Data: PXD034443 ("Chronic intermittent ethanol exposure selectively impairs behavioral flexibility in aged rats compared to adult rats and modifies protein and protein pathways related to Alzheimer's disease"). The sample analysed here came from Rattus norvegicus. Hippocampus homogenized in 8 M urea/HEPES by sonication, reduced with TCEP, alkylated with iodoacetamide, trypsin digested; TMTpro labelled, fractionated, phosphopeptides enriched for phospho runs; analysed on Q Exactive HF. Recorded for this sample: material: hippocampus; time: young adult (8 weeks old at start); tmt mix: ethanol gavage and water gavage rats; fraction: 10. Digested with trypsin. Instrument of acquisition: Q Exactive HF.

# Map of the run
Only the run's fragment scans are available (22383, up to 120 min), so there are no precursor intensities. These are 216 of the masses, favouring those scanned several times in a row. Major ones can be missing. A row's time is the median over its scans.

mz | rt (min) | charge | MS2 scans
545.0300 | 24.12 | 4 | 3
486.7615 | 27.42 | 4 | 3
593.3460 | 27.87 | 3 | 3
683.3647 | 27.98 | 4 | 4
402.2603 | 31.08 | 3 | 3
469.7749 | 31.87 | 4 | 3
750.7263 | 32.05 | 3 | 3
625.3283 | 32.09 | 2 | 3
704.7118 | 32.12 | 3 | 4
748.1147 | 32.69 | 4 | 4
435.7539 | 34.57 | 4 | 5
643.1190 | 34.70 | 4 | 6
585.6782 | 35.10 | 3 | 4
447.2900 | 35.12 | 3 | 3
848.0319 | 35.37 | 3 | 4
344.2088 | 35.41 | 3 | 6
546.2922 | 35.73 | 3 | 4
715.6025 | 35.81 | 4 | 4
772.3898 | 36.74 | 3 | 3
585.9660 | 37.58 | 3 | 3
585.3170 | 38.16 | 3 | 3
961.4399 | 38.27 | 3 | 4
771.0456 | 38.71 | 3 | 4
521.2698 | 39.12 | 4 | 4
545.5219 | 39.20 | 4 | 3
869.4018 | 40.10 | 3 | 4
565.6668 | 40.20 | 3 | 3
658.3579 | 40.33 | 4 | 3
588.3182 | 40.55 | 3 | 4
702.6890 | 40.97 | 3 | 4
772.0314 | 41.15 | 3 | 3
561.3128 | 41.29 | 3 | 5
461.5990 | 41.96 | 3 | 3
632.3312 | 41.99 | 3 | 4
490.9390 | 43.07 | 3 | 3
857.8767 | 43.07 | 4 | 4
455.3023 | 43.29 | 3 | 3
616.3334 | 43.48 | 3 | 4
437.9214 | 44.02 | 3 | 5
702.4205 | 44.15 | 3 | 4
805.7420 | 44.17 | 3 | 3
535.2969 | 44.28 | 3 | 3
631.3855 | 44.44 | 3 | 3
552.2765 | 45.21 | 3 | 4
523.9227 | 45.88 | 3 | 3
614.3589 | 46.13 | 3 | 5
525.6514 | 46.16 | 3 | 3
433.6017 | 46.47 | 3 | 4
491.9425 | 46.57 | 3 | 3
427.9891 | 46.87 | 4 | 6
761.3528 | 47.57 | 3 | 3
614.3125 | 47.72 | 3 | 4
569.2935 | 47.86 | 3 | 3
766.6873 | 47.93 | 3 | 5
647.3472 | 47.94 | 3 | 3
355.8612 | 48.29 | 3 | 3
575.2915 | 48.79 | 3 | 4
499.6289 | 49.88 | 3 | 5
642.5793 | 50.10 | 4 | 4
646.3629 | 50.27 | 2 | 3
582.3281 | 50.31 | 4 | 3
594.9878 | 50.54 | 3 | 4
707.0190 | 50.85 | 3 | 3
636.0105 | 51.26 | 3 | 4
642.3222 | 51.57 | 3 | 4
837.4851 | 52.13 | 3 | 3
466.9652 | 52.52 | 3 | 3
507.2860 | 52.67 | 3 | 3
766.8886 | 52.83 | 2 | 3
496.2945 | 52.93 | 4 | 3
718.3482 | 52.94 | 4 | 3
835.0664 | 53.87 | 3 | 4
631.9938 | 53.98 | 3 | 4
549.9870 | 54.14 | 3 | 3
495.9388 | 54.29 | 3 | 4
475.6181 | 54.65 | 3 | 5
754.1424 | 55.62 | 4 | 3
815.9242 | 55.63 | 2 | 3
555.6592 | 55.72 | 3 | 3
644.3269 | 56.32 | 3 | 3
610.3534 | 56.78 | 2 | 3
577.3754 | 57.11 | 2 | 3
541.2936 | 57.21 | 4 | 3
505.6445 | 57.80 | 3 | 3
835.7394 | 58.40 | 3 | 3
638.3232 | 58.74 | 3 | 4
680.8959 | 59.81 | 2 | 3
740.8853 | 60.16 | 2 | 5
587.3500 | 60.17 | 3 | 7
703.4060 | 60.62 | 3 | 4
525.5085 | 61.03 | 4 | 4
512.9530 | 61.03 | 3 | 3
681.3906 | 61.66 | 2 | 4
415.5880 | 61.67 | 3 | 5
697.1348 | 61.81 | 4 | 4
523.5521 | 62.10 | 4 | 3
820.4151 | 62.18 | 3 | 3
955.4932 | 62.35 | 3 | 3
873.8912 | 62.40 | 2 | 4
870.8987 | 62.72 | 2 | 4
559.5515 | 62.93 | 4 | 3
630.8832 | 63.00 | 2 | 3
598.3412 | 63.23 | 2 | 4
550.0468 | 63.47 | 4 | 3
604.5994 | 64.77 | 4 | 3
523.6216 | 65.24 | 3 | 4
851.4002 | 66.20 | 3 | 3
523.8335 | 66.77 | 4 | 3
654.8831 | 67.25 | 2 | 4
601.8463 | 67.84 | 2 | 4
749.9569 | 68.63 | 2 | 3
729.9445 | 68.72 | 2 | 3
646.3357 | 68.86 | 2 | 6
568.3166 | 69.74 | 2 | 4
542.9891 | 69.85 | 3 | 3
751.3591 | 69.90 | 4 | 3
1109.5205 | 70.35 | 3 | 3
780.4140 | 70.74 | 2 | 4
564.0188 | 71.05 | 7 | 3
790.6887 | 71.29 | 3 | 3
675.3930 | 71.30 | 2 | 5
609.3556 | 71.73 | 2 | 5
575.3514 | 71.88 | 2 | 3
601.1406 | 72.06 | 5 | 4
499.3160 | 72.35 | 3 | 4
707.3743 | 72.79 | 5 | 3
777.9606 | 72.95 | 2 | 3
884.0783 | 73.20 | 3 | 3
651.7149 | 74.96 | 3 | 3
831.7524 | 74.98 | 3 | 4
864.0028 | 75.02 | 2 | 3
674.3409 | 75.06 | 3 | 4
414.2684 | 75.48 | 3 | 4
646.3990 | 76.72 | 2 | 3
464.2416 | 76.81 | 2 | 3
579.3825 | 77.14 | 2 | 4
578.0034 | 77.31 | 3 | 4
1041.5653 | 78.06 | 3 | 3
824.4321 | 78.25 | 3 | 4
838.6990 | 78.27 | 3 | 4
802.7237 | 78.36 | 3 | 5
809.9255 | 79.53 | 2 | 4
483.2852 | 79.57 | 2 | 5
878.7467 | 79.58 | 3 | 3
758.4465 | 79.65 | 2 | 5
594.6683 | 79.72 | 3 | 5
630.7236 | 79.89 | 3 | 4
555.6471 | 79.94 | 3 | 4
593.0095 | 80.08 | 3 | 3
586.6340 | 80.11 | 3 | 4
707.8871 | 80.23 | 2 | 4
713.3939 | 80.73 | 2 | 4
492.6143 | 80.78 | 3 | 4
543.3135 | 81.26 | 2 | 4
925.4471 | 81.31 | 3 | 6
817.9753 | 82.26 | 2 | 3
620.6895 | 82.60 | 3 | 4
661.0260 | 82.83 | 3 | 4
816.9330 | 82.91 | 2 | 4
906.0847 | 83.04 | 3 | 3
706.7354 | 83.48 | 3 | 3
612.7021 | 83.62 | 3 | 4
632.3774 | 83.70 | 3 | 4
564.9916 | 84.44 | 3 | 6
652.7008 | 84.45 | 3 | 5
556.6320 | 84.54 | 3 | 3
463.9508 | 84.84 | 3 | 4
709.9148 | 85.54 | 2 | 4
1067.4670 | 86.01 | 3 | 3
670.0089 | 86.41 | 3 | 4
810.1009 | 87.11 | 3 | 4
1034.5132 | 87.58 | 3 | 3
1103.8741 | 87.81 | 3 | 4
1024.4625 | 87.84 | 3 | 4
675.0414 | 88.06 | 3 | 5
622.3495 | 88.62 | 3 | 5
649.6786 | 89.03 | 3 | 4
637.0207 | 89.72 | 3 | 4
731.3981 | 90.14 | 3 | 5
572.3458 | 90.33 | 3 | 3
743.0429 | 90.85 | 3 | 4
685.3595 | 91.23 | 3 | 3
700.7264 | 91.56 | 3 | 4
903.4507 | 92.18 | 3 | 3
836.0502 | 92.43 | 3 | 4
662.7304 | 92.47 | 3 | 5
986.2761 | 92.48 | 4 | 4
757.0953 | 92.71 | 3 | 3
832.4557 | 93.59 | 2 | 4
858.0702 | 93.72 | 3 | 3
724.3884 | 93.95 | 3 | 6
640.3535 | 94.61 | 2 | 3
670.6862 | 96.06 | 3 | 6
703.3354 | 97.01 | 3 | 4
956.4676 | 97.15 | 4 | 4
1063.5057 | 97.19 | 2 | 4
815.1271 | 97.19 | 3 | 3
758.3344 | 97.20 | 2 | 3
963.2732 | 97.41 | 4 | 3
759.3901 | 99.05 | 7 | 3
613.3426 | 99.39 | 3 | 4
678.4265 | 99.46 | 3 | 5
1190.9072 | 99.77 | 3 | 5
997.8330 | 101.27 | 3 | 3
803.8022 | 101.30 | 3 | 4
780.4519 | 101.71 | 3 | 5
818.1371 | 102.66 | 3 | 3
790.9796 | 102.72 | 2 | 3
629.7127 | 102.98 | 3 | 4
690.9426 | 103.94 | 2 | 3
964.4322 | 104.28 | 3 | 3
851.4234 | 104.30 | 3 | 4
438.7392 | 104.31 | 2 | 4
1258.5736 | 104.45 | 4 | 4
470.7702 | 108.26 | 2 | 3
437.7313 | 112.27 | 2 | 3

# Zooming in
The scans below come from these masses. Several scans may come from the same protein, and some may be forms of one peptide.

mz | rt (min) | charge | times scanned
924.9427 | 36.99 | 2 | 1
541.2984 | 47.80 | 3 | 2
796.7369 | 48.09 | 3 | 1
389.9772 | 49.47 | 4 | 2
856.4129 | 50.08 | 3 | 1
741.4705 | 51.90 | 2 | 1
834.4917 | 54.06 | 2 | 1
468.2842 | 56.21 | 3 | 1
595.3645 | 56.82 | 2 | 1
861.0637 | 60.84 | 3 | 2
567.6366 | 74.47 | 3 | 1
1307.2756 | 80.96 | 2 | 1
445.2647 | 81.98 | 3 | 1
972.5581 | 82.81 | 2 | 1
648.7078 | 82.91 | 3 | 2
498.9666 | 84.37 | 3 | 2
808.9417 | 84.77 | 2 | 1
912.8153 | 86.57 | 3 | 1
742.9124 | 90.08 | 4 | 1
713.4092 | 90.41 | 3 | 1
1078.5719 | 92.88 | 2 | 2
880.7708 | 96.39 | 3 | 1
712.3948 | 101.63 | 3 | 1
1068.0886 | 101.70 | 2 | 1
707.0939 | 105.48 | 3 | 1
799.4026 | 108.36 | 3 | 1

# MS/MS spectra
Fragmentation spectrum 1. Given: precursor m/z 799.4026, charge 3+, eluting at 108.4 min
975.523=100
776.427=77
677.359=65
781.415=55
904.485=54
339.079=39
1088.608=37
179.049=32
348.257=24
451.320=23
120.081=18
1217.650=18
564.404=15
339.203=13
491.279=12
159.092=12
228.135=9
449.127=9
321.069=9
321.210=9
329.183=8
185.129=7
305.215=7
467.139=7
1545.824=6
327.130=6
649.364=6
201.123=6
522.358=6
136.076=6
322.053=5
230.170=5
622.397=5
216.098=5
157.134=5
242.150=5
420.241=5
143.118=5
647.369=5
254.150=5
Peak identities: {"internal AI-CO": 157.134, "immonium W": 159.092, "y1": 179.049, "internal AI": 185.129, "internal SL": 201.123, "internal SQ": 216.098, "internal VQ": 228.135, "internal QI": 242.150, "whole tag": 305.215, "y2-H2O": 321.069, "internal SQI": 329.183, "y2": 339.079, "b1": 420.241, "y3-H2O": 449.127, "y3": 467.139, "b2": 491.279, "a3": 649.364, "b3": 677.359, "b4": 776.427, "b5": 904.485, "b6": 975.523, "b7": 1088.608, "b8": 1217.650, "b11": 1545.824}
Proposed sequence: (tmtpro)-DAWVQAIESQILASLQC(cam)C(cam)
Estimated probability: 0.99
From: Arf-GAP with GTPase, ANK repeat and PH domain-containing protein 2 (Agap2, Q8CGU4)

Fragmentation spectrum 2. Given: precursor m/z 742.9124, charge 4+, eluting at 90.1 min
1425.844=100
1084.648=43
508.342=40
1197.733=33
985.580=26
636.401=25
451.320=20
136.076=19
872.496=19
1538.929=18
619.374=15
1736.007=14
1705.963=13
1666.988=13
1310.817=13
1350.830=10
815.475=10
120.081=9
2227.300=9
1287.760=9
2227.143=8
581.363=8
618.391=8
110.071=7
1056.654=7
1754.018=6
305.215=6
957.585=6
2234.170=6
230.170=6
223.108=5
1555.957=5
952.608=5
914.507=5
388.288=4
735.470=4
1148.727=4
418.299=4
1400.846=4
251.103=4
Peak identities: {"immonium H": 110.071, "immonium Y": 136.076, "internal SY-CO": 223.108, "internal SY": 251.103, "whole tag": 305.215, "b1": 418.299, "y1": 451.320, "y2": 508.342, "b2": 581.363, "y3-H2O": 618.391, "y3-NH3": 619.374, "y3": 636.401, "y4": 735.470, "b4": 815.475, "b5": 872.496, "a6": 957.585, "b6": 985.580, "a7": 1056.654, "b7": 1084.648, "b8": 1197.733, "b9": 1310.817, "b10": 1425.844, "b11": 1538.929, "b12": 1666.988, "b13-H2O": 1736.007, "b13": 1754.018, "b17": 2234.170}
Proposed sequence: (tmtpro)-IYPHGLVLLDLQSYDSDVQGK(tmtpro)
Estimated probability: 0.99
From: Spermine synthase (Sms, Q3MIE9)

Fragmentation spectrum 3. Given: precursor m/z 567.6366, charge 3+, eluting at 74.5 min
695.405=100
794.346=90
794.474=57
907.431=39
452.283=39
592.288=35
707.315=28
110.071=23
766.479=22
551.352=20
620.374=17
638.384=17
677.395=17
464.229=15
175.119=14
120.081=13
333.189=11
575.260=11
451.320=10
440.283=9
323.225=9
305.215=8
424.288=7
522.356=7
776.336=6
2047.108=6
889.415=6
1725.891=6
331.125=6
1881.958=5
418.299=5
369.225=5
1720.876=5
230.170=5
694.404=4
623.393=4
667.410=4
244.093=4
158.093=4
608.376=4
Peak identities: {"immonium F": 120.081, "y1-NH3": 158.093, "y1": 175.119, "internal DQ": 244.093, "whole tag": 305.215, "internal SDQ": 331.125, "y3": 333.189, "a1": 424.288, "b1": 452.283, "y4": 464.229, "b2": 551.352, "y5-NH3": 575.260, "y5": 592.288, "b3-H2O": 620.374, "b3": 638.384, "a4": 667.410, "b4-H2O": 677.395, "b4": 695.405, "y6": 707.315, "a5": 766.479, "y7-H2O": 776.336, "y7": 794.346, "b5": 794.474, "y8-H2O": 889.415, "y8": 907.431}
Proposed sequence: (tmtpro)-FVSGVLSDQMSAR
Estimated probability: 0.99
From: Solute carrier family 37 member 4 (Slc37a4, A0A0G2JTY3)

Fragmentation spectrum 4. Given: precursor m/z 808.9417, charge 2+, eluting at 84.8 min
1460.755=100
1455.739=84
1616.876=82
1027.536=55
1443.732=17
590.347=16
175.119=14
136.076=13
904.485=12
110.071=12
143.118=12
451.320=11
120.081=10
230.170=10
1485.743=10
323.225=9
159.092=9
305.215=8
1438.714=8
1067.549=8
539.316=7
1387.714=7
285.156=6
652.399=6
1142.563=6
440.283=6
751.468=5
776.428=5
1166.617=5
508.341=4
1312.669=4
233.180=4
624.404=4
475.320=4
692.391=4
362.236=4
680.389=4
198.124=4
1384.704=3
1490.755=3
Peak identities: {"immonium Y": 136.076, "immonium W": 159.092, "y1": 175.119, "whole tag": 305.215, "b1": 362.236, "b2": 475.320, "b3": 590.347, "b4": 776.428, "b5": 904.485, "y7": 1027.536, "b6": 1067.549, "y8": 1142.563, "b7": 1166.617, "precursor": 1616.876}
Proposed sequence: (tmtpro)-GIDWQYVYLR
Estimated probability: 0.99
From: G protein-coupled receptor kinase (rCG_21634, A6J244)

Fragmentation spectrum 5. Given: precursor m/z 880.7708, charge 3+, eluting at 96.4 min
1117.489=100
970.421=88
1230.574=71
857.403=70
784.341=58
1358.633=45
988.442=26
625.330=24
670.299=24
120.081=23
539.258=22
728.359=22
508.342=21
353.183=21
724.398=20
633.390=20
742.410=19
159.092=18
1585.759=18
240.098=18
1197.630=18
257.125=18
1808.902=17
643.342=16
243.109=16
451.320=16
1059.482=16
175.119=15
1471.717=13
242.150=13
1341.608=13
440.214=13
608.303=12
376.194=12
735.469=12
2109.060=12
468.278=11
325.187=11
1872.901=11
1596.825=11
Peak identities: {"immonium F": 120.081, "immonium W": 159.092, "y1": 175.119, "b2-NH3": 240.098, "internal QI": 242.150, "internal NQ": 243.109, "b2": 257.125, "b3-NH3": 353.183, "y3": 376.194, "b4-NH3": 440.214, "y4": 539.258, "b6-H2O": 625.330, "b6": 643.342, "y5": 670.299, "b7-H2O": 724.398, "b7": 742.410, "y6": 784.341, "y7": 970.421, "y8": 1117.489, "y9": 1230.574, "y10-NH3": 1341.608, "y10": 1358.633, "y11": 1471.717, "y12": 1585.759}
Proposed sequence: QQISSVVNQANLQLFWNMYNSR
Estimated probability: 0.99
From: Protein NDRG4 (Ndrg4, Q9Z2L9)

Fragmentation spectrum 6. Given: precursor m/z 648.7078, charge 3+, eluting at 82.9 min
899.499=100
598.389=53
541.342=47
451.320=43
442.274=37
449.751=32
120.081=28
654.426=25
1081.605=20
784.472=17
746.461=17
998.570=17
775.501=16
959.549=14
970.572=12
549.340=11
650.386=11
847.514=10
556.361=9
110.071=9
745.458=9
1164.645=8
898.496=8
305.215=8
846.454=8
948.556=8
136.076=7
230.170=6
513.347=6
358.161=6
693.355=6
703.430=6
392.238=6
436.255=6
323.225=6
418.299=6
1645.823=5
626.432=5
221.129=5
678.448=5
Peak identities: {"immonium H": 110.071, "immonium F": 120.081, "whole tag": 305.215, "internal LED": 358.161, "b4^2": 392.238, "b1": 442.274, "b5^2": 449.751, "y1": 451.320, "a2": 513.347, "b2": 541.342, "y2": 598.389, "a3": 626.432, "b3": 654.426, "y3": 745.458, "b5": 898.496}
Proposed sequence: (tmtpro)-HVLEDVTTFFK(tmtpro)
Estimated probability: 0.99
From: COMM domain containing 8 (Commd8, F7EMP1)

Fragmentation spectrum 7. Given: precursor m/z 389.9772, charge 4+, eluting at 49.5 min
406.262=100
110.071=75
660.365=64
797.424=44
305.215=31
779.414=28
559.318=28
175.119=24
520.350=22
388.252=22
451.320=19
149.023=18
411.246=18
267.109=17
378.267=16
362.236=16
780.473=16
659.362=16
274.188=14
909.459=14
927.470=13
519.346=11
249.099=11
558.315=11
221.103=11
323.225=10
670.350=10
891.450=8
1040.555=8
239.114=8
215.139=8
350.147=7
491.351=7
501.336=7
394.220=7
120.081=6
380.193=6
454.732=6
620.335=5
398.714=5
Peak identities: {"immonium H": 110.071, "immonium F": 120.081, "y1": 175.119, "internal HT-H2O": 221.103, "internal HT": 239.114, "internal EH-H2O": 249.099, "internal EH": 267.109, "y2": 274.188, "whole tag": 305.215, "a1": 378.267, "internal LEH": 380.193, "y3-NH3": 394.220, "y6^2": 398.714, "b1": 406.262, "y3": 411.246, "a2": 491.351, "b2-H2O": 501.336, "b2": 519.346, "y4": 558.315, "y5": 659.362}
Proposed sequence: (tmtpro)-TILEHTFHVR
Estimated probability: 0.99
From: Glycine--tRNA ligase (Gars1, Q5I0G4)

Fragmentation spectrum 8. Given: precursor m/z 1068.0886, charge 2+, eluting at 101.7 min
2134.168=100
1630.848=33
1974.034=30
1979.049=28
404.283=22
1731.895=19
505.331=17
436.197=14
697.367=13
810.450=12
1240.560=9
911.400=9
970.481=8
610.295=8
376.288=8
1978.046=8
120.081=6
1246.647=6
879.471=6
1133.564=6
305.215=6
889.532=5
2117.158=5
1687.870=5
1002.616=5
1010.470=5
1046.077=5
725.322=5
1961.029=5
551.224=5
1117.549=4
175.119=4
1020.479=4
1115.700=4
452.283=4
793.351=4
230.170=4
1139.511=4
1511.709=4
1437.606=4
Peak identities: {"y1": 175.119, "whole tag": 305.215, "a1": 376.288, "b1": 404.283, "y3": 436.197, "b2": 505.331, "y4": 551.224, "y6": 793.351, "b6": 889.532, "b7": 1002.616, "y8": 1020.479, "b8": 1115.700, "y9": 1133.564, "y10": 1246.647, "y14": 1630.848, "y15": 1731.895}
Proposed sequence: (tmtpro)-VTPSTVLLQVLEDTC(cam)R
Estimated probability: 0.99
From: Tether containing UBX domain for GLUT4 (Aspscr1, A6HLH6)

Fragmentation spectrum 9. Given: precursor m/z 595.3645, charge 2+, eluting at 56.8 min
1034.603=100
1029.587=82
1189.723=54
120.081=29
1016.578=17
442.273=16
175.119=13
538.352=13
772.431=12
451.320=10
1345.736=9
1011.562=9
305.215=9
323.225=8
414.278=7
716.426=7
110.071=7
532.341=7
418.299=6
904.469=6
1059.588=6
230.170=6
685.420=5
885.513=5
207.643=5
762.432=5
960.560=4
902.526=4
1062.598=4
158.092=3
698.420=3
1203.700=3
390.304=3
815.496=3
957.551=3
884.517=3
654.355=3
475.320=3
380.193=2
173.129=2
Peak identities: {"y1-NH3": 158.092, "y1": 175.119, "whole tag": 305.215, "a1": 390.304, "b1": 418.299, "b2": 475.320, "b3": 532.341, "b5-H2O": 698.420, "b5": 716.426, "y8": 772.431, "b6": 815.496, "b7-H2O": 884.517, "b7": 902.526, "precursor": 1189.723}
Proposed sequence: (tmtpro)-LGGPSVSLR
Estimated probability: 0.90
From: Tether containing UBX domain for GLUT4 (Aspscr1, A6HLH6)

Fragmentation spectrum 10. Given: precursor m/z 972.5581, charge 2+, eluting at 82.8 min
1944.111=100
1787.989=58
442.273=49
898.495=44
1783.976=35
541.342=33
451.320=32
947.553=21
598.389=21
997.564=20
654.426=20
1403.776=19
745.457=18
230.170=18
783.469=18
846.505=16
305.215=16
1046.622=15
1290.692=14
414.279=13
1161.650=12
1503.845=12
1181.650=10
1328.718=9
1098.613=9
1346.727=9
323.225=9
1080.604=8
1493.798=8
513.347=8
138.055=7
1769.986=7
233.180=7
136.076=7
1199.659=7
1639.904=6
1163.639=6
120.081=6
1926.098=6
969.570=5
Same neutral mass as scan 6, in a different charge state and at about the same time. The peaks in common include scan 6's b1, b2, b3, b5, y1, y2 and y3.
Peak identities: {"immonium F": 120.081, "whole tag": 305.215, "a1": 414.279, "b1": 442.273, "y1": 451.320, "a2": 513.347, "b2": 541.342, "y2": 598.389, "b3": 654.426, "y3": 745.457, "b4": 783.469, "y4": 846.505, "b5": 898.495, "y5": 947.553, "a6": 969.570, "b6": 997.564, "y6": 1046.622, "b7-H2O": 1080.604, "b7": 1098.613, "y7": 1161.650, "b8-H2O": 1181.650, "b8": 1199.659, "y8": 1290.692, "b9-H2O": 1328.718, "b9": 1346.727, "y9": 1403.776, "b10": 1493.798, "precursor": 1944.111}
Proposed sequence: (tmtpro)-HVLEDVTTFFK(tmtpro)
Estimated probability: 0.99
From: COMM domain containing 8 (Commd8, F7EMP1)

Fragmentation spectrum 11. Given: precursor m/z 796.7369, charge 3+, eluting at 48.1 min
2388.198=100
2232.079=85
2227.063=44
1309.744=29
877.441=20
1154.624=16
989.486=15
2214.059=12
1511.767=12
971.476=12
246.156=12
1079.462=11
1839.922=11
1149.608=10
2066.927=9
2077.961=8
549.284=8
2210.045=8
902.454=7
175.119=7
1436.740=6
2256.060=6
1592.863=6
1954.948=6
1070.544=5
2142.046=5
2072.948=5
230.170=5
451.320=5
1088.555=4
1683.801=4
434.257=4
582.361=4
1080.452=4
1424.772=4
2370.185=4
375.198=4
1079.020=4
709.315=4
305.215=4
Peak identities: {"y1": 175.119, "y2": 246.156, "whole tag": 305.215, "y3": 375.198, "b1": 434.257, "b2": 549.284, "b3": 709.315, "y7": 877.441, "b7": 1079.462, "y8": 1309.744, "y9": 1424.772, "b8": 1511.767, "y11": 1592.863, "y13": 1839.922, "y14": 1954.948, "precursor": 2388.198}
Proposed sequence: (tmtpro)-EDC(cam)SPADK(tmtpro)PYIEEAR
Estimated probability: 0.99
From: Carboxymethylenebutenolidase homolog (Cmbl, Q7TP52)

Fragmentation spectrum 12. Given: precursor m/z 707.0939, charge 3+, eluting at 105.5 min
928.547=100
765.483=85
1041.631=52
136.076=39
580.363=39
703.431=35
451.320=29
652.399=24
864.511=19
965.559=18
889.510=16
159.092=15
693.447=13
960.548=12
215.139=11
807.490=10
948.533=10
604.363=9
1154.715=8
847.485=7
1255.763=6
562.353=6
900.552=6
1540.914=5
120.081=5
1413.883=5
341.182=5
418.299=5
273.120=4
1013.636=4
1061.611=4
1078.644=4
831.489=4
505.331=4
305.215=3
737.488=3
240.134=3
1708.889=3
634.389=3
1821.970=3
Peak identities: {"immonium F": 120.081, "immonium Y": 136.076, "internal IT": 215.139, "internal TGN": 273.120, "whole tag": 305.215, "b1": 418.299, "y1": 451.320, "b2": 505.331, "y2-H2O": 562.353, "y2": 580.363, "b3-H2O": 634.389, "b3": 652.399, "y3": 693.447, "a4": 737.488, "b4": 765.483, "y4": 807.490, "y5-NH3": 847.485, "y5": 864.511, "a5": 900.552, "b5": 928.547, "y6-NH3": 948.533, "y6": 965.559, "a6": 1013.636, "b6": 1041.631, "y7-NH3": 1061.611, "y7": 1078.644, "b7": 1154.715, "b8": 1255.763}
Proposed sequence: (tmtpro)-LSFLYLITGNLEK(tmtpro)
Estimated probability: 0.99
From: Coatomer subunit alpha (Copa, G3V6T1)

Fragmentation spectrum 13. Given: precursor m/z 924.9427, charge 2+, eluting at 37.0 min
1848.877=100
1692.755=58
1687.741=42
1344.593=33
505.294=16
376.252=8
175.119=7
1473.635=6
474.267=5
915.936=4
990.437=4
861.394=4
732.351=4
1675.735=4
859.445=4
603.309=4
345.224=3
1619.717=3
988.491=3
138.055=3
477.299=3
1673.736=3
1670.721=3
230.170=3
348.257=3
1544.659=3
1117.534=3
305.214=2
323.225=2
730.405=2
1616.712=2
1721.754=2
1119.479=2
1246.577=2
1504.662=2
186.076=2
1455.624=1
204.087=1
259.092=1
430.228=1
Peak identities: {"y1": 175.119, "whole tag": 305.214, "y3": 345.224, "a1": 348.257, "b1": 376.252, "y4": 474.267, "a2": 477.299, "b2": 505.294, "y5": 603.309, "b4": 730.405, "y6": 732.351, "b5": 859.445, "y7": 861.394, "precursor-H2O^2": 915.936, "b6": 988.491, "y8": 990.437, "b7": 1117.534, "y9": 1119.479, "b8": 1246.577, "y11": 1344.593, "y12-H2O": 1455.624, "y12": 1473.635, "b10": 1504.662, "precursor": 1848.877}
Proposed sequence: (tmtpro)-AEPQEEEEEEAVR
Estimated probability: 0.99
From: FA core complex associated protein 100 (Faap100, A0A8I5ZNL4)

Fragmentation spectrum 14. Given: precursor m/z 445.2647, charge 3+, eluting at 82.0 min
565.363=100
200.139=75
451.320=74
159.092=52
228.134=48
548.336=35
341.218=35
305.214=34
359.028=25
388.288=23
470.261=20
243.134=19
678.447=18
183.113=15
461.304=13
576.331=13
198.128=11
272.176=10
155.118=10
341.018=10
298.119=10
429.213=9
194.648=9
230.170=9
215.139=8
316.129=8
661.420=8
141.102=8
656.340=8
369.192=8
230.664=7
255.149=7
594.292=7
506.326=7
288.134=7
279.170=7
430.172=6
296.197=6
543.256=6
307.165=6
Peak identities: {"immonium W": 159.092, "a2": 200.139, "internal IE-CO": 215.139, "b2": 228.134, "internal IE": 243.134, "internal EW-CO": 288.134, "internal EW-H2O": 298.119, "whole tag": 305.214, "internal EW": 316.129, "b3": 341.218, "internal IEW": 429.213, "y1": 451.320, "b4": 470.261, "internal EWLN": 543.256, "y2-NH3": 548.336, "y2": 565.363, "b5": 656.340, "y3-NH3": 661.420, "y3": 678.447}
Proposed sequence: NLIEWLNK(tmtpro)
Estimated probability: 0.99
From: Carboxymethylenebutenolidase homolog (Cmbl, Q7TP52)

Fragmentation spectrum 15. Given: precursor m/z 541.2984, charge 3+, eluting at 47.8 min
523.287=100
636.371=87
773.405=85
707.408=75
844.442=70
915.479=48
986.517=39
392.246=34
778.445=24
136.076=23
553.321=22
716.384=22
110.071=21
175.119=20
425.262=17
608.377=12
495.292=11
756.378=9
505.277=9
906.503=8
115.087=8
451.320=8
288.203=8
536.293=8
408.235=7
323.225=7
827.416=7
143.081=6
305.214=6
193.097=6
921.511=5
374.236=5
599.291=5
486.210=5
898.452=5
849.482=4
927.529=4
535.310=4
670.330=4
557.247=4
Peak identities: {"immonium H": 110.071, "internal AA-CO": 115.087, "immonium Y": 136.076, "internal AA": 143.081, "y1": 175.119, "y2": 288.203, "whole tag": 305.214, "b1": 392.246, "y3-NH3": 408.235, "y3": 425.262, "internal GYQH": 486.210, "a2": 495.292, "b2-H2O": 505.277, "b2": 523.287, "y4-H2O": 535.310, "y4-NH3": 536.293, "y4": 553.321, "a3": 608.377, "b3": 636.371, "b4": 707.408, "y5": 716.384, "y6-NH3": 756.378, "y6": 773.405, "b5": 778.445, "y7-NH3": 827.416, "y7": 844.442, "b6": 849.482, "y8-NH3": 898.452, "b7": 906.503, "y8": 915.479, "y9": 986.517}
Proposed sequence: (tmtpro)-SMIAAAGYQHIR
Estimated probability: 0.99
From: Target of rapamycin complex subunit LST8 (Gbl, A6HCT0)

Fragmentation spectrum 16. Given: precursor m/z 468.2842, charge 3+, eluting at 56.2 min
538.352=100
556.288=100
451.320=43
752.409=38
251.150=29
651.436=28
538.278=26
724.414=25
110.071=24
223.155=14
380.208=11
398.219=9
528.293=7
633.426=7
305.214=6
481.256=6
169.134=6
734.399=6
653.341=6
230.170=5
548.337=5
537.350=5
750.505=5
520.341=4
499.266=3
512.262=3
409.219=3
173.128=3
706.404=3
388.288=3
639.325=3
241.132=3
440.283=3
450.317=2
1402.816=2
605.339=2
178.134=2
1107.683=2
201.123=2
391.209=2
Peak identities: {"immonium H": 110.071, "internal LS-CO": 173.128, "internal LS": 201.123, "a2": 223.155, "b4-H2O^2": 241.132, "b2": 251.150, "whole tag": 305.214, "b3-H2O": 380.208, "b3": 398.219, "y1": 451.320, "b4-H2O": 481.256, "b4": 499.266, "y2-H2O": 520.341, "a5": 528.293, "b5-H2O": 538.278, "y2": 538.352, "b5": 556.288, "y3-H2O": 633.426, "y3": 651.436, "b6": 653.341, "a7": 724.414, "b7-H2O": 734.399, "y4": 750.505, "b7": 752.409}
Proposed sequence: HLFTGPVLSK(tmtpro)
Estimated probability: 0.99
From: Fumarylacetoacetase (Fah, P25093)

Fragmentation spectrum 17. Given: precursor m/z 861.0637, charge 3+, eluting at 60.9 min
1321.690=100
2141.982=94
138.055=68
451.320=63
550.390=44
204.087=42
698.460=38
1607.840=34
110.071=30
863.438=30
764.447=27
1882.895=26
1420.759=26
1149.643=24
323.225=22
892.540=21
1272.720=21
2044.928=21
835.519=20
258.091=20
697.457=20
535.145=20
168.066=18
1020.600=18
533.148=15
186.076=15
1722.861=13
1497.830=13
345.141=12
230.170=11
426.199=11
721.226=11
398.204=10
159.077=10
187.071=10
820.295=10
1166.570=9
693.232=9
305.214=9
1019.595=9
Peak identities: no ion series assigned
Proposed sequence: unassigned

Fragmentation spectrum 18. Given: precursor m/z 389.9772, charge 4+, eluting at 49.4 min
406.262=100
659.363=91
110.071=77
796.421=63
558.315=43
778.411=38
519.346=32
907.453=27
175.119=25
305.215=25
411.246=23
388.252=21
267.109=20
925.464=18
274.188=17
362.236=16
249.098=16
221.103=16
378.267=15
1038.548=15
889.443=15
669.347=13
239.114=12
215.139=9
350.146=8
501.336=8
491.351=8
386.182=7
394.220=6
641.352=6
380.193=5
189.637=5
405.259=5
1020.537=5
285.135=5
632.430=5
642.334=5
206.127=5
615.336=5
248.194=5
Same precursor as scan 7 and at about the same time. Recurring here: scan 7's b1, b2, y1, y2, y3, y4 and y5.
Peak identities: {"immonium H": 110.071, "y1": 175.119, "y3^2": 206.127, "internal HT-H2O": 221.103, "internal HT": 239.114, "internal EH-H2O": 249.098, "internal EH": 267.109, "y2": 274.188, "internal FH": 285.135, "whole tag": 305.215, "a1": 378.267, "internal LEH": 380.193, "internal HTF": 386.182, "y3-NH3": 394.220, "b1": 406.262, "y3": 411.246, "a2": 491.351, "b2-H2O": 501.336, "b2": 519.346, "y4": 558.315, "b3": 632.430, "y5-H2O": 641.352, "y5-NH3": 642.334, "y5": 659.363, "y6-H2O": 778.411, "y6": 796.421, "y7-H2O": 907.453, "y7": 925.464, "y8-H2O": 1020.537, "y8": 1038.548}
Proposed sequence: (tmtpro)-TILEHTFHVR
Estimated probability: 0.99
From: Glycine--tRNA ligase (Gars1, Q5I0G4)

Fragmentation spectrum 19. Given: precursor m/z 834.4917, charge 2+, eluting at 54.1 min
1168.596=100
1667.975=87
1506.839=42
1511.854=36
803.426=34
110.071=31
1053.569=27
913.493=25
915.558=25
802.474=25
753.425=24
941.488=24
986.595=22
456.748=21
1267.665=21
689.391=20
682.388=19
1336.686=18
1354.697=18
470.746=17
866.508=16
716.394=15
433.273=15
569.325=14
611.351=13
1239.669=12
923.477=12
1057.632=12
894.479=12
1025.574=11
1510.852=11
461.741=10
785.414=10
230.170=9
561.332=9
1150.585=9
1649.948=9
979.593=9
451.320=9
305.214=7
Peak identities: {"whole tag": 305.214, "b1": 433.273, "y1": 451.320, "b2": 561.332, "y2": 611.351, "y3": 682.388, "b3": 689.391, "y4": 753.425, "b4": 802.474, "y5": 866.508, "b5": 915.558, "y6": 979.593, "b6": 986.595, "b7": 1057.632, "precursor": 1667.975}
Proposed sequence: (tmtpro)-QQQLLAAC(cam)K(tmtpro)
Estimated probability: 0.99
From: Arf-GAP with GTPase, ANK repeat and PH domain-containing protein 2 (Agap2, Q8CGU4)

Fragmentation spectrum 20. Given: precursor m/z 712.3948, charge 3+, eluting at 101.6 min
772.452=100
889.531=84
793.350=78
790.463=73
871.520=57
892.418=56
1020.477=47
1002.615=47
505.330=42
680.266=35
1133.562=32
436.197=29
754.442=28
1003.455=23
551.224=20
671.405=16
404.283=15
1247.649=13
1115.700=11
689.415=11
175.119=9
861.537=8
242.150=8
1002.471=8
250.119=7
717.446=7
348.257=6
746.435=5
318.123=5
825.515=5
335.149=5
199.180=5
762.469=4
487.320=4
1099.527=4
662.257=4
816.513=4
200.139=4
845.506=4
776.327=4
The same neutral mass as scan 8, in a different charge state and at about the same time. The peaks in common include scan 8's b7, b8, y1, y3, y4, y6, y8 and y9.
Peak identities: {"y1": 175.119, "internal LQ": 242.150, "y2-NH3": 318.123, "y2": 335.149, "b1": 404.283, "y3": 436.197, "b2-H2O": 487.320, "b2": 505.330, "y4": 551.224, "y5-H2O": 662.257, "b4-H2O": 671.405, "y5": 680.266, "b4": 689.415, "a5": 762.469, "b5-H2O": 772.452, "y6-NH3": 776.327, "b5": 790.463, "y6": 793.350, "a6": 861.537, "b6-H2O": 871.520, "b6": 889.531, "y7": 892.418, "y8-H2O": 1002.471, "b7": 1002.615, "y8-NH3": 1003.455, "y8": 1020.477, "b8": 1115.700, "y9": 1133.562}
Proposed sequence: (tmtpro)-VTPSTVLLQVLEDTC(cam)R
Estimated probability: 0.99
From: Tether containing UBX domain for GLUT4 (Aspscr1, A6HLH6)

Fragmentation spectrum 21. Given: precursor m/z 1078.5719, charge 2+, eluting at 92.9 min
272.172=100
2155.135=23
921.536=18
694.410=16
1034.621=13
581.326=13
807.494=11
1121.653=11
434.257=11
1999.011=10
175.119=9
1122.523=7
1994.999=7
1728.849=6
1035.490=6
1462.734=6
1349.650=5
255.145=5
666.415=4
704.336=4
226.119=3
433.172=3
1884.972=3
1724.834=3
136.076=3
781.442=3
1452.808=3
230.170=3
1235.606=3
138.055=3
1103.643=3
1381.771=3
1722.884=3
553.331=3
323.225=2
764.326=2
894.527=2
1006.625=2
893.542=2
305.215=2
Peak identities: {"immonium Y": 136.076, "y1": 175.119, "y2-NH3": 255.145, "y2": 272.172, "whole tag": 305.215, "internal PYGD": 433.172, "b1": 434.257, "a2": 553.331, "b2": 581.326, "a3": 666.415, "b3": 694.410, "y6": 704.336, "b4": 807.494, "a5": 893.542, "b5": 921.536, "a6": 1006.625, "b6": 1034.621, "y9": 1035.490, "b7-H2O": 1103.643, "b7": 1121.653, "y10": 1122.523, "y11": 1235.606, "y12": 1349.650, "b9": 1381.771, "b10": 1452.808, "y13": 1462.734, "y15": 1722.884, "b14": 1884.972}
Proposed sequence: (tmtpro)-EFILNISPYAPYGDPR
Estimated probability: 0.99
From: Isoform 2 of Synaptotagmin-7 (Syt7, Q62747-2) (or a close relative)

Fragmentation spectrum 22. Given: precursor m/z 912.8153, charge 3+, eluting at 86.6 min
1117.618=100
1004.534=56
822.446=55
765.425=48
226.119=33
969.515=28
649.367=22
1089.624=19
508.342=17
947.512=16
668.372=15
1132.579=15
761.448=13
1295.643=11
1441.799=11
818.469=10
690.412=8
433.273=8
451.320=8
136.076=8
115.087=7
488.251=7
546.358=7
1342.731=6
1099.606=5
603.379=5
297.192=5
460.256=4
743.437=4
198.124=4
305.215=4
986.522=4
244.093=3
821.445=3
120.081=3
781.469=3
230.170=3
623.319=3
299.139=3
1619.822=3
Peak identities: {"immonium F": 120.081, "immonium Y": 136.076, "internal PQ-CO": 198.124, "internal PQ": 226.119, "internal GEG": 244.093, "whole tag": 305.215, "b1": 433.273, "y1": 451.320, "internal PQVY": 488.251, "y2": 508.342, "b2": 546.358, "b3": 603.379, "y3": 668.372, "b4": 690.412, "b5-H2O": 743.437, "b5": 761.448, "y4": 765.425, "b6": 818.469, "y5": 822.446, "b7": 947.512, "y6": 969.515, "b8-H2O": 986.522, "b8": 1004.534, "a9": 1089.624, "b9-H2O": 1099.606, "b9": 1117.618, "y7": 1132.579, "y8": 1295.643, "b11": 1342.731, "b12": 1441.799, "y11": 1619.822}
Proposed sequence: (tmtpro)-QLGSAGEGLPQVYYFGPC(cam)GK(tmtpro)
Estimated probability: 0.99
From: Casein kinase I isoform gamma-1 (Csnk1g1, Q62761)

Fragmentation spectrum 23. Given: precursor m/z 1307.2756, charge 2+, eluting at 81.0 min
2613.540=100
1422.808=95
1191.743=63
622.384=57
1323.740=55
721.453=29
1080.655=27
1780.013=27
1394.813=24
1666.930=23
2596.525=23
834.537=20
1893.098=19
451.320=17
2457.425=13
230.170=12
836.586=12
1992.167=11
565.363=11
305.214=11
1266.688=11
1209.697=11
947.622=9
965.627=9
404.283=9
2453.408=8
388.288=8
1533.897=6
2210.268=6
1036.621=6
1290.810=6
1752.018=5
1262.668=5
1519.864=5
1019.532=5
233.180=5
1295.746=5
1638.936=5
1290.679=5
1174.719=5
Peak identities: {"whole tag": 305.214, "b1": 404.283, "y1": 451.320, "y2": 565.363, "y3": 622.384, "y4": 721.453, "y5": 834.537, "b2": 836.586, "y6": 947.622, "b3": 965.627, "b4": 1080.655, "y8-NH3": 1174.719, "y8": 1191.743, "b5": 1209.697, "y9": 1290.810, "a6": 1295.746, "b6": 1323.740, "a7": 1394.813, "b7": 1422.808, "b8": 1519.864, "y11": 1533.897, "a9": 1638.936, "b9": 1666.930, "a10": 1752.018, "b10": 1780.013, "b11": 1893.098, "b12": 1992.167, "y14": 2210.268, "precursor": 2613.540}
Proposed sequence: (tmtpro)-VK(tmtpro)EDENVPFLLVGNK(tmtpro)
Estimated probability: 0.99
From: Ras-related protein Ral-A (Rala, P63322)

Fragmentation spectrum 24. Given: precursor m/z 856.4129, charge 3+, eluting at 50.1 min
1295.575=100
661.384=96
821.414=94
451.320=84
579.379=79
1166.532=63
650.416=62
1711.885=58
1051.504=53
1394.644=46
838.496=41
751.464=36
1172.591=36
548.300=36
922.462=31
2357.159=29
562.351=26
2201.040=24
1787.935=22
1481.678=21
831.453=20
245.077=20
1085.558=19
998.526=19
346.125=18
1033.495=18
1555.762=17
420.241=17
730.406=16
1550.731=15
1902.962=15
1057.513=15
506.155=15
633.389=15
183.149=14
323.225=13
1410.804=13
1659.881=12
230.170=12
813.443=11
Peak identities: {"internal ED": 245.077, "internal TED": 346.125, "b1": 420.241, "y1": 451.320, "internal C(cam)TED": 506.155, "b2": 548.300, "y2-NH3": 562.351, "y2": 579.379, "a3": 633.389, "y3": 650.416, "b3": 661.384, "y4": 751.464, "b4": 821.414, "y5": 838.496, "b5": 922.462, "y6": 998.526, "b6-H2O": 1033.495, "b6": 1051.504, "y7": 1085.558, "b7": 1166.532, "y8": 1172.591, "b8": 1295.575, "b9": 1394.644, "b10": 1481.678}
Proposed sequence: (tmtpro)-DQLC(cam)TEDEVSSC(cam)STAQK(tmtpro) at M+1
Estimated probability: 0.99
From: FA core complex associated protein 100 (Faap100, A0A8I5ZNL4)

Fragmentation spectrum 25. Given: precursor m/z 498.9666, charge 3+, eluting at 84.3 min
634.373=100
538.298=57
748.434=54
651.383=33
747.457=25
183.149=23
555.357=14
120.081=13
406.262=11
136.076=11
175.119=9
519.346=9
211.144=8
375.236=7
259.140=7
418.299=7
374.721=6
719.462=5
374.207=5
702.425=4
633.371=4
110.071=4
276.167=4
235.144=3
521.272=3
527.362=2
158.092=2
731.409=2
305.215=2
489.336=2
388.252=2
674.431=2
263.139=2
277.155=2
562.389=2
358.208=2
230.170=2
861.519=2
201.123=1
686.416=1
Peak identities: {"immonium Y": 136.076, "y1-NH3": 158.092, "y1": 175.119, "internal LP-CO": 183.149, "internal VT": 201.123, "internal LP": 211.144, "internal YV-CO": 235.144, "y2-NH3": 259.140, "internal YV": 263.139, "y2": 276.167, "internal IY": 277.155, "whole tag": 305.215, "y3-NH3": 358.208, "internal PIY": 374.207, "y6^2": 374.721, "y3": 375.236, "b1": 406.262, "b2": 519.346, "y4-NH3": 521.272, "y4": 538.298, "y5-H2O": 633.371, "b3": 634.373, "y5": 651.383, "a4": 719.462, "y6-NH3": 731.409, "b4": 747.457, "y6": 748.434, "y7": 861.519}
Proposed sequence: (tmtpro)-TLDLPIYVTR
Estimated probability: 0.99
From: Coatomer subunit alpha (Copa, G3V6T1)

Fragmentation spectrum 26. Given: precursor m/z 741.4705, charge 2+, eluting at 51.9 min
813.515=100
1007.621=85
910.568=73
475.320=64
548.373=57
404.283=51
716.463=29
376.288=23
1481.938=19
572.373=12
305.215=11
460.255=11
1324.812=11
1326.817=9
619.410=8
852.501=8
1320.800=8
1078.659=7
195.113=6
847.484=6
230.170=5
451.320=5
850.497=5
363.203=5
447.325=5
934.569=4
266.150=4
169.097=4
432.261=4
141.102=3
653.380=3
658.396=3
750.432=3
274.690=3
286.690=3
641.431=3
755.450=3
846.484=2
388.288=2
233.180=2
Peak identities: {"internal AP-CO": 141.102, "internal AP": 169.097, "internal PP": 195.113, "internal APP": 266.150, "whole tag": 305.215, "internal APPP": 363.203, "a1": 376.288, "b1": 404.283, "a2": 447.325, "y1": 451.320, "internal PPPPA": 460.255, "b2": 475.320, "y2": 548.373, "b3": 572.373, "y3": 619.410, "y4": 716.463, "y5": 813.515, "y6": 910.568, "b7": 934.569, "y7": 1007.621, "y8": 1078.659, "precursor": 1481.938}
Proposed sequence: (tmtpro)-VAPPPPAPK(tmtpro)
Estimated probability: 0.99
From: Arf-GAP with GTPase, ANK repeat and PH domain-containing protein 2 (Agap2, Q8CGU4)

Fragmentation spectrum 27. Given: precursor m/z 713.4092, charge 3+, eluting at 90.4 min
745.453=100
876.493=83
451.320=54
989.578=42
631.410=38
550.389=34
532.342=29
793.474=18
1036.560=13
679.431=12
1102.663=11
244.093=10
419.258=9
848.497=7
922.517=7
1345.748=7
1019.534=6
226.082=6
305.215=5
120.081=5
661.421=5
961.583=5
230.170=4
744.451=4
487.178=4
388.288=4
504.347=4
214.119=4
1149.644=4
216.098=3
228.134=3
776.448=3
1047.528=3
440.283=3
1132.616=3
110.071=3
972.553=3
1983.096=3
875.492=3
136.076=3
Peak identities: {"internal VN": 214.119, "internal NE-CO": 216.098, "internal NE-H2O": 226.082, "internal IN": 228.134, "internal NE": 244.093, "whole tag": 305.215, "b1": 419.258, "y1": 451.320, "internal NENE": 487.178, "a2": 504.347, "b2": 532.342, "y2": 550.389, "b3": 631.410, "y3-H2O": 661.421, "y3": 679.431, "b4": 745.453, "y4-NH3": 776.448, "y4": 793.474, "a5": 848.497, "b5": 876.493, "y5": 922.517, "a6": 961.583, "b6-NH3": 972.553, "b6": 989.578, "y6-NH3": 1019.534, "y6": 1036.560, "b7": 1102.663, "y7-NH3": 1132.616, "y7": 1149.644, "b9": 1345.748}
Proposed sequence: (tmtpro)-NIVNMLINENEVK(tmtpro)
Estimated probability: 0.99
From: Dishevelled associated activator of morphogenesis 2 (Daam2, A0A0G2K988)

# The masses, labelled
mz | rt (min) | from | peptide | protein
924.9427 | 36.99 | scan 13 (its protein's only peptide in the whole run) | (tmtpro)-AEPQEEEEEEAVR | Faap100 (rests on one peptide)
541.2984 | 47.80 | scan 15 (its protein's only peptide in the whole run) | (tmtpro)-SMIAAAGYQHIR | Gbl (rests on one peptide)
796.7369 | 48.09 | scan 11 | (tmtpro)-EDC(cam)SPADK(tmtpro)PYIEEAR | Cmbl
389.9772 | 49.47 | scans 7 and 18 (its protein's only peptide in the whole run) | (tmtpro)-TILEHTFHVR | Gars1 (rests on one peptide)
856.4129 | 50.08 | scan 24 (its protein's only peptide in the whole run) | (tmtpro)-DQLC(cam)TEDEVSSC(cam)STAQK(tmtpro) at M+1 | Faap100 (rests on one peptide)
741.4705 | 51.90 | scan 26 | (tmtpro)-VAPPPPAPK(tmtpro) | Agap2
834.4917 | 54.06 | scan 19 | (tmtpro)-QQQLLAAC(cam)K(tmtpro) | Agap2
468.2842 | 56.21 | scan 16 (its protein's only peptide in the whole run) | HLFTGPVLSK(tmtpro) | Fah (rests on one peptide)
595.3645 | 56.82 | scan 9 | (tmtpro)-LGGPSVSLR | Aspscr1
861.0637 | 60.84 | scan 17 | no label | -
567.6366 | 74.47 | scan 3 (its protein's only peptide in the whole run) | (tmtpro)-FVSGVLSDQMSAR | Slc37a4 (rests on one peptide)
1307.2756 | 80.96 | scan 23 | (tmtpro)-VK(tmtpro)EDENVPFLLVGNK(tmtpro) | Rala
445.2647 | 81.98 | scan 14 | NLIEWLNK(tmtpro) | Cmbl
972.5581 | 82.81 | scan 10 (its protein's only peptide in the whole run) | (tmtpro)-HVLEDVTTFFK(tmtpro) | Commd8 (rests on one peptide)
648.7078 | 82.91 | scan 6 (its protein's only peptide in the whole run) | (tmtpro)-HVLEDVTTFFK(tmtpro) | Commd8 (rests on one peptide)
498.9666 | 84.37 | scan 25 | (tmtpro)-TLDLPIYVTR | Copa
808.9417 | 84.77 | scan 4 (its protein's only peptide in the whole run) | (tmtpro)-GIDWQYVYLR | G protein-coupled receptor kinase (A6J244) (rests on one peptide)
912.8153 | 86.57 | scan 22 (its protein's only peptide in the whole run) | (tmtpro)-QLGSAGEGLPQVYYFGPC(cam)GK(tmtpro) | Csnk1g1 (rests on one peptide)
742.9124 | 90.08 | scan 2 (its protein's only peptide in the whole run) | (tmtpro)-IYPHGLVLLDLQSYDSDVQGK(tmtpro) | Sms (rests on one peptide)
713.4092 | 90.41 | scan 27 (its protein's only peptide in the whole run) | (tmtpro)-NIVNMLINENEVK(tmtpro) | Daam2 (rests on one peptide)
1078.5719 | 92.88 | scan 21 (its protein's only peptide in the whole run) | (tmtpro)-EFILNISPYAPYGDPR | Syt7 (or a close relative) (rests on one peptide)
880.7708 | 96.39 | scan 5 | QQISSVVNQANLQLFWNMYNSR | Ndrg4
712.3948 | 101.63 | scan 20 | (tmtpro)-VTPSTVLLQVLEDTC(cam)R | Aspscr1
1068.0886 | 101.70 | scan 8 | (tmtpro)-VTPSTVLLQVLEDTC(cam)R | Aspscr1
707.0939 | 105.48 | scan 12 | (tmtpro)-LSFLYLITGNLEK(tmtpro) | Copa
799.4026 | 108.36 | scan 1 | (tmtpro)-DAWVQAIESQILASLQC(cam)C(cam) | Agap2

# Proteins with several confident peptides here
- Scans 1, 19 and 26: 3 peptides of Arf-GAP with GTPase, ANK repeat and PH domain-containing protein 2 (Agap2, Q8CGU4). These scans cover residues 180-188, 566-574 and 893-910 of its 1186 residues.
- Scans 8, 9 and 20: 2 peptides of Tether containing UBX domain for GLUT4 (Aspscr1, A6HLH6). These scans cover residues 26-41 and 268-276 of its 575 residues.
- Scans 11 and 14: 2 peptides of Carboxymethylenebutenolidase homolog (Cmbl, Q7TP52). These scans cover residues 220-234 and 236-243 of its 245 residues.
- Scans 12 and 25: 2 peptides of Coatomer subunit alpha (Copa, G3V6T1). These scans cover residues 566-575 and 706-718 of its 1227 residues.
- Scans 13 and 24: 2 peptides of FA core complex associated protein 100 (Faap100, A0A8I5ZNL4). These scans cover residues 319-331 and 881-897 of its 913 residues.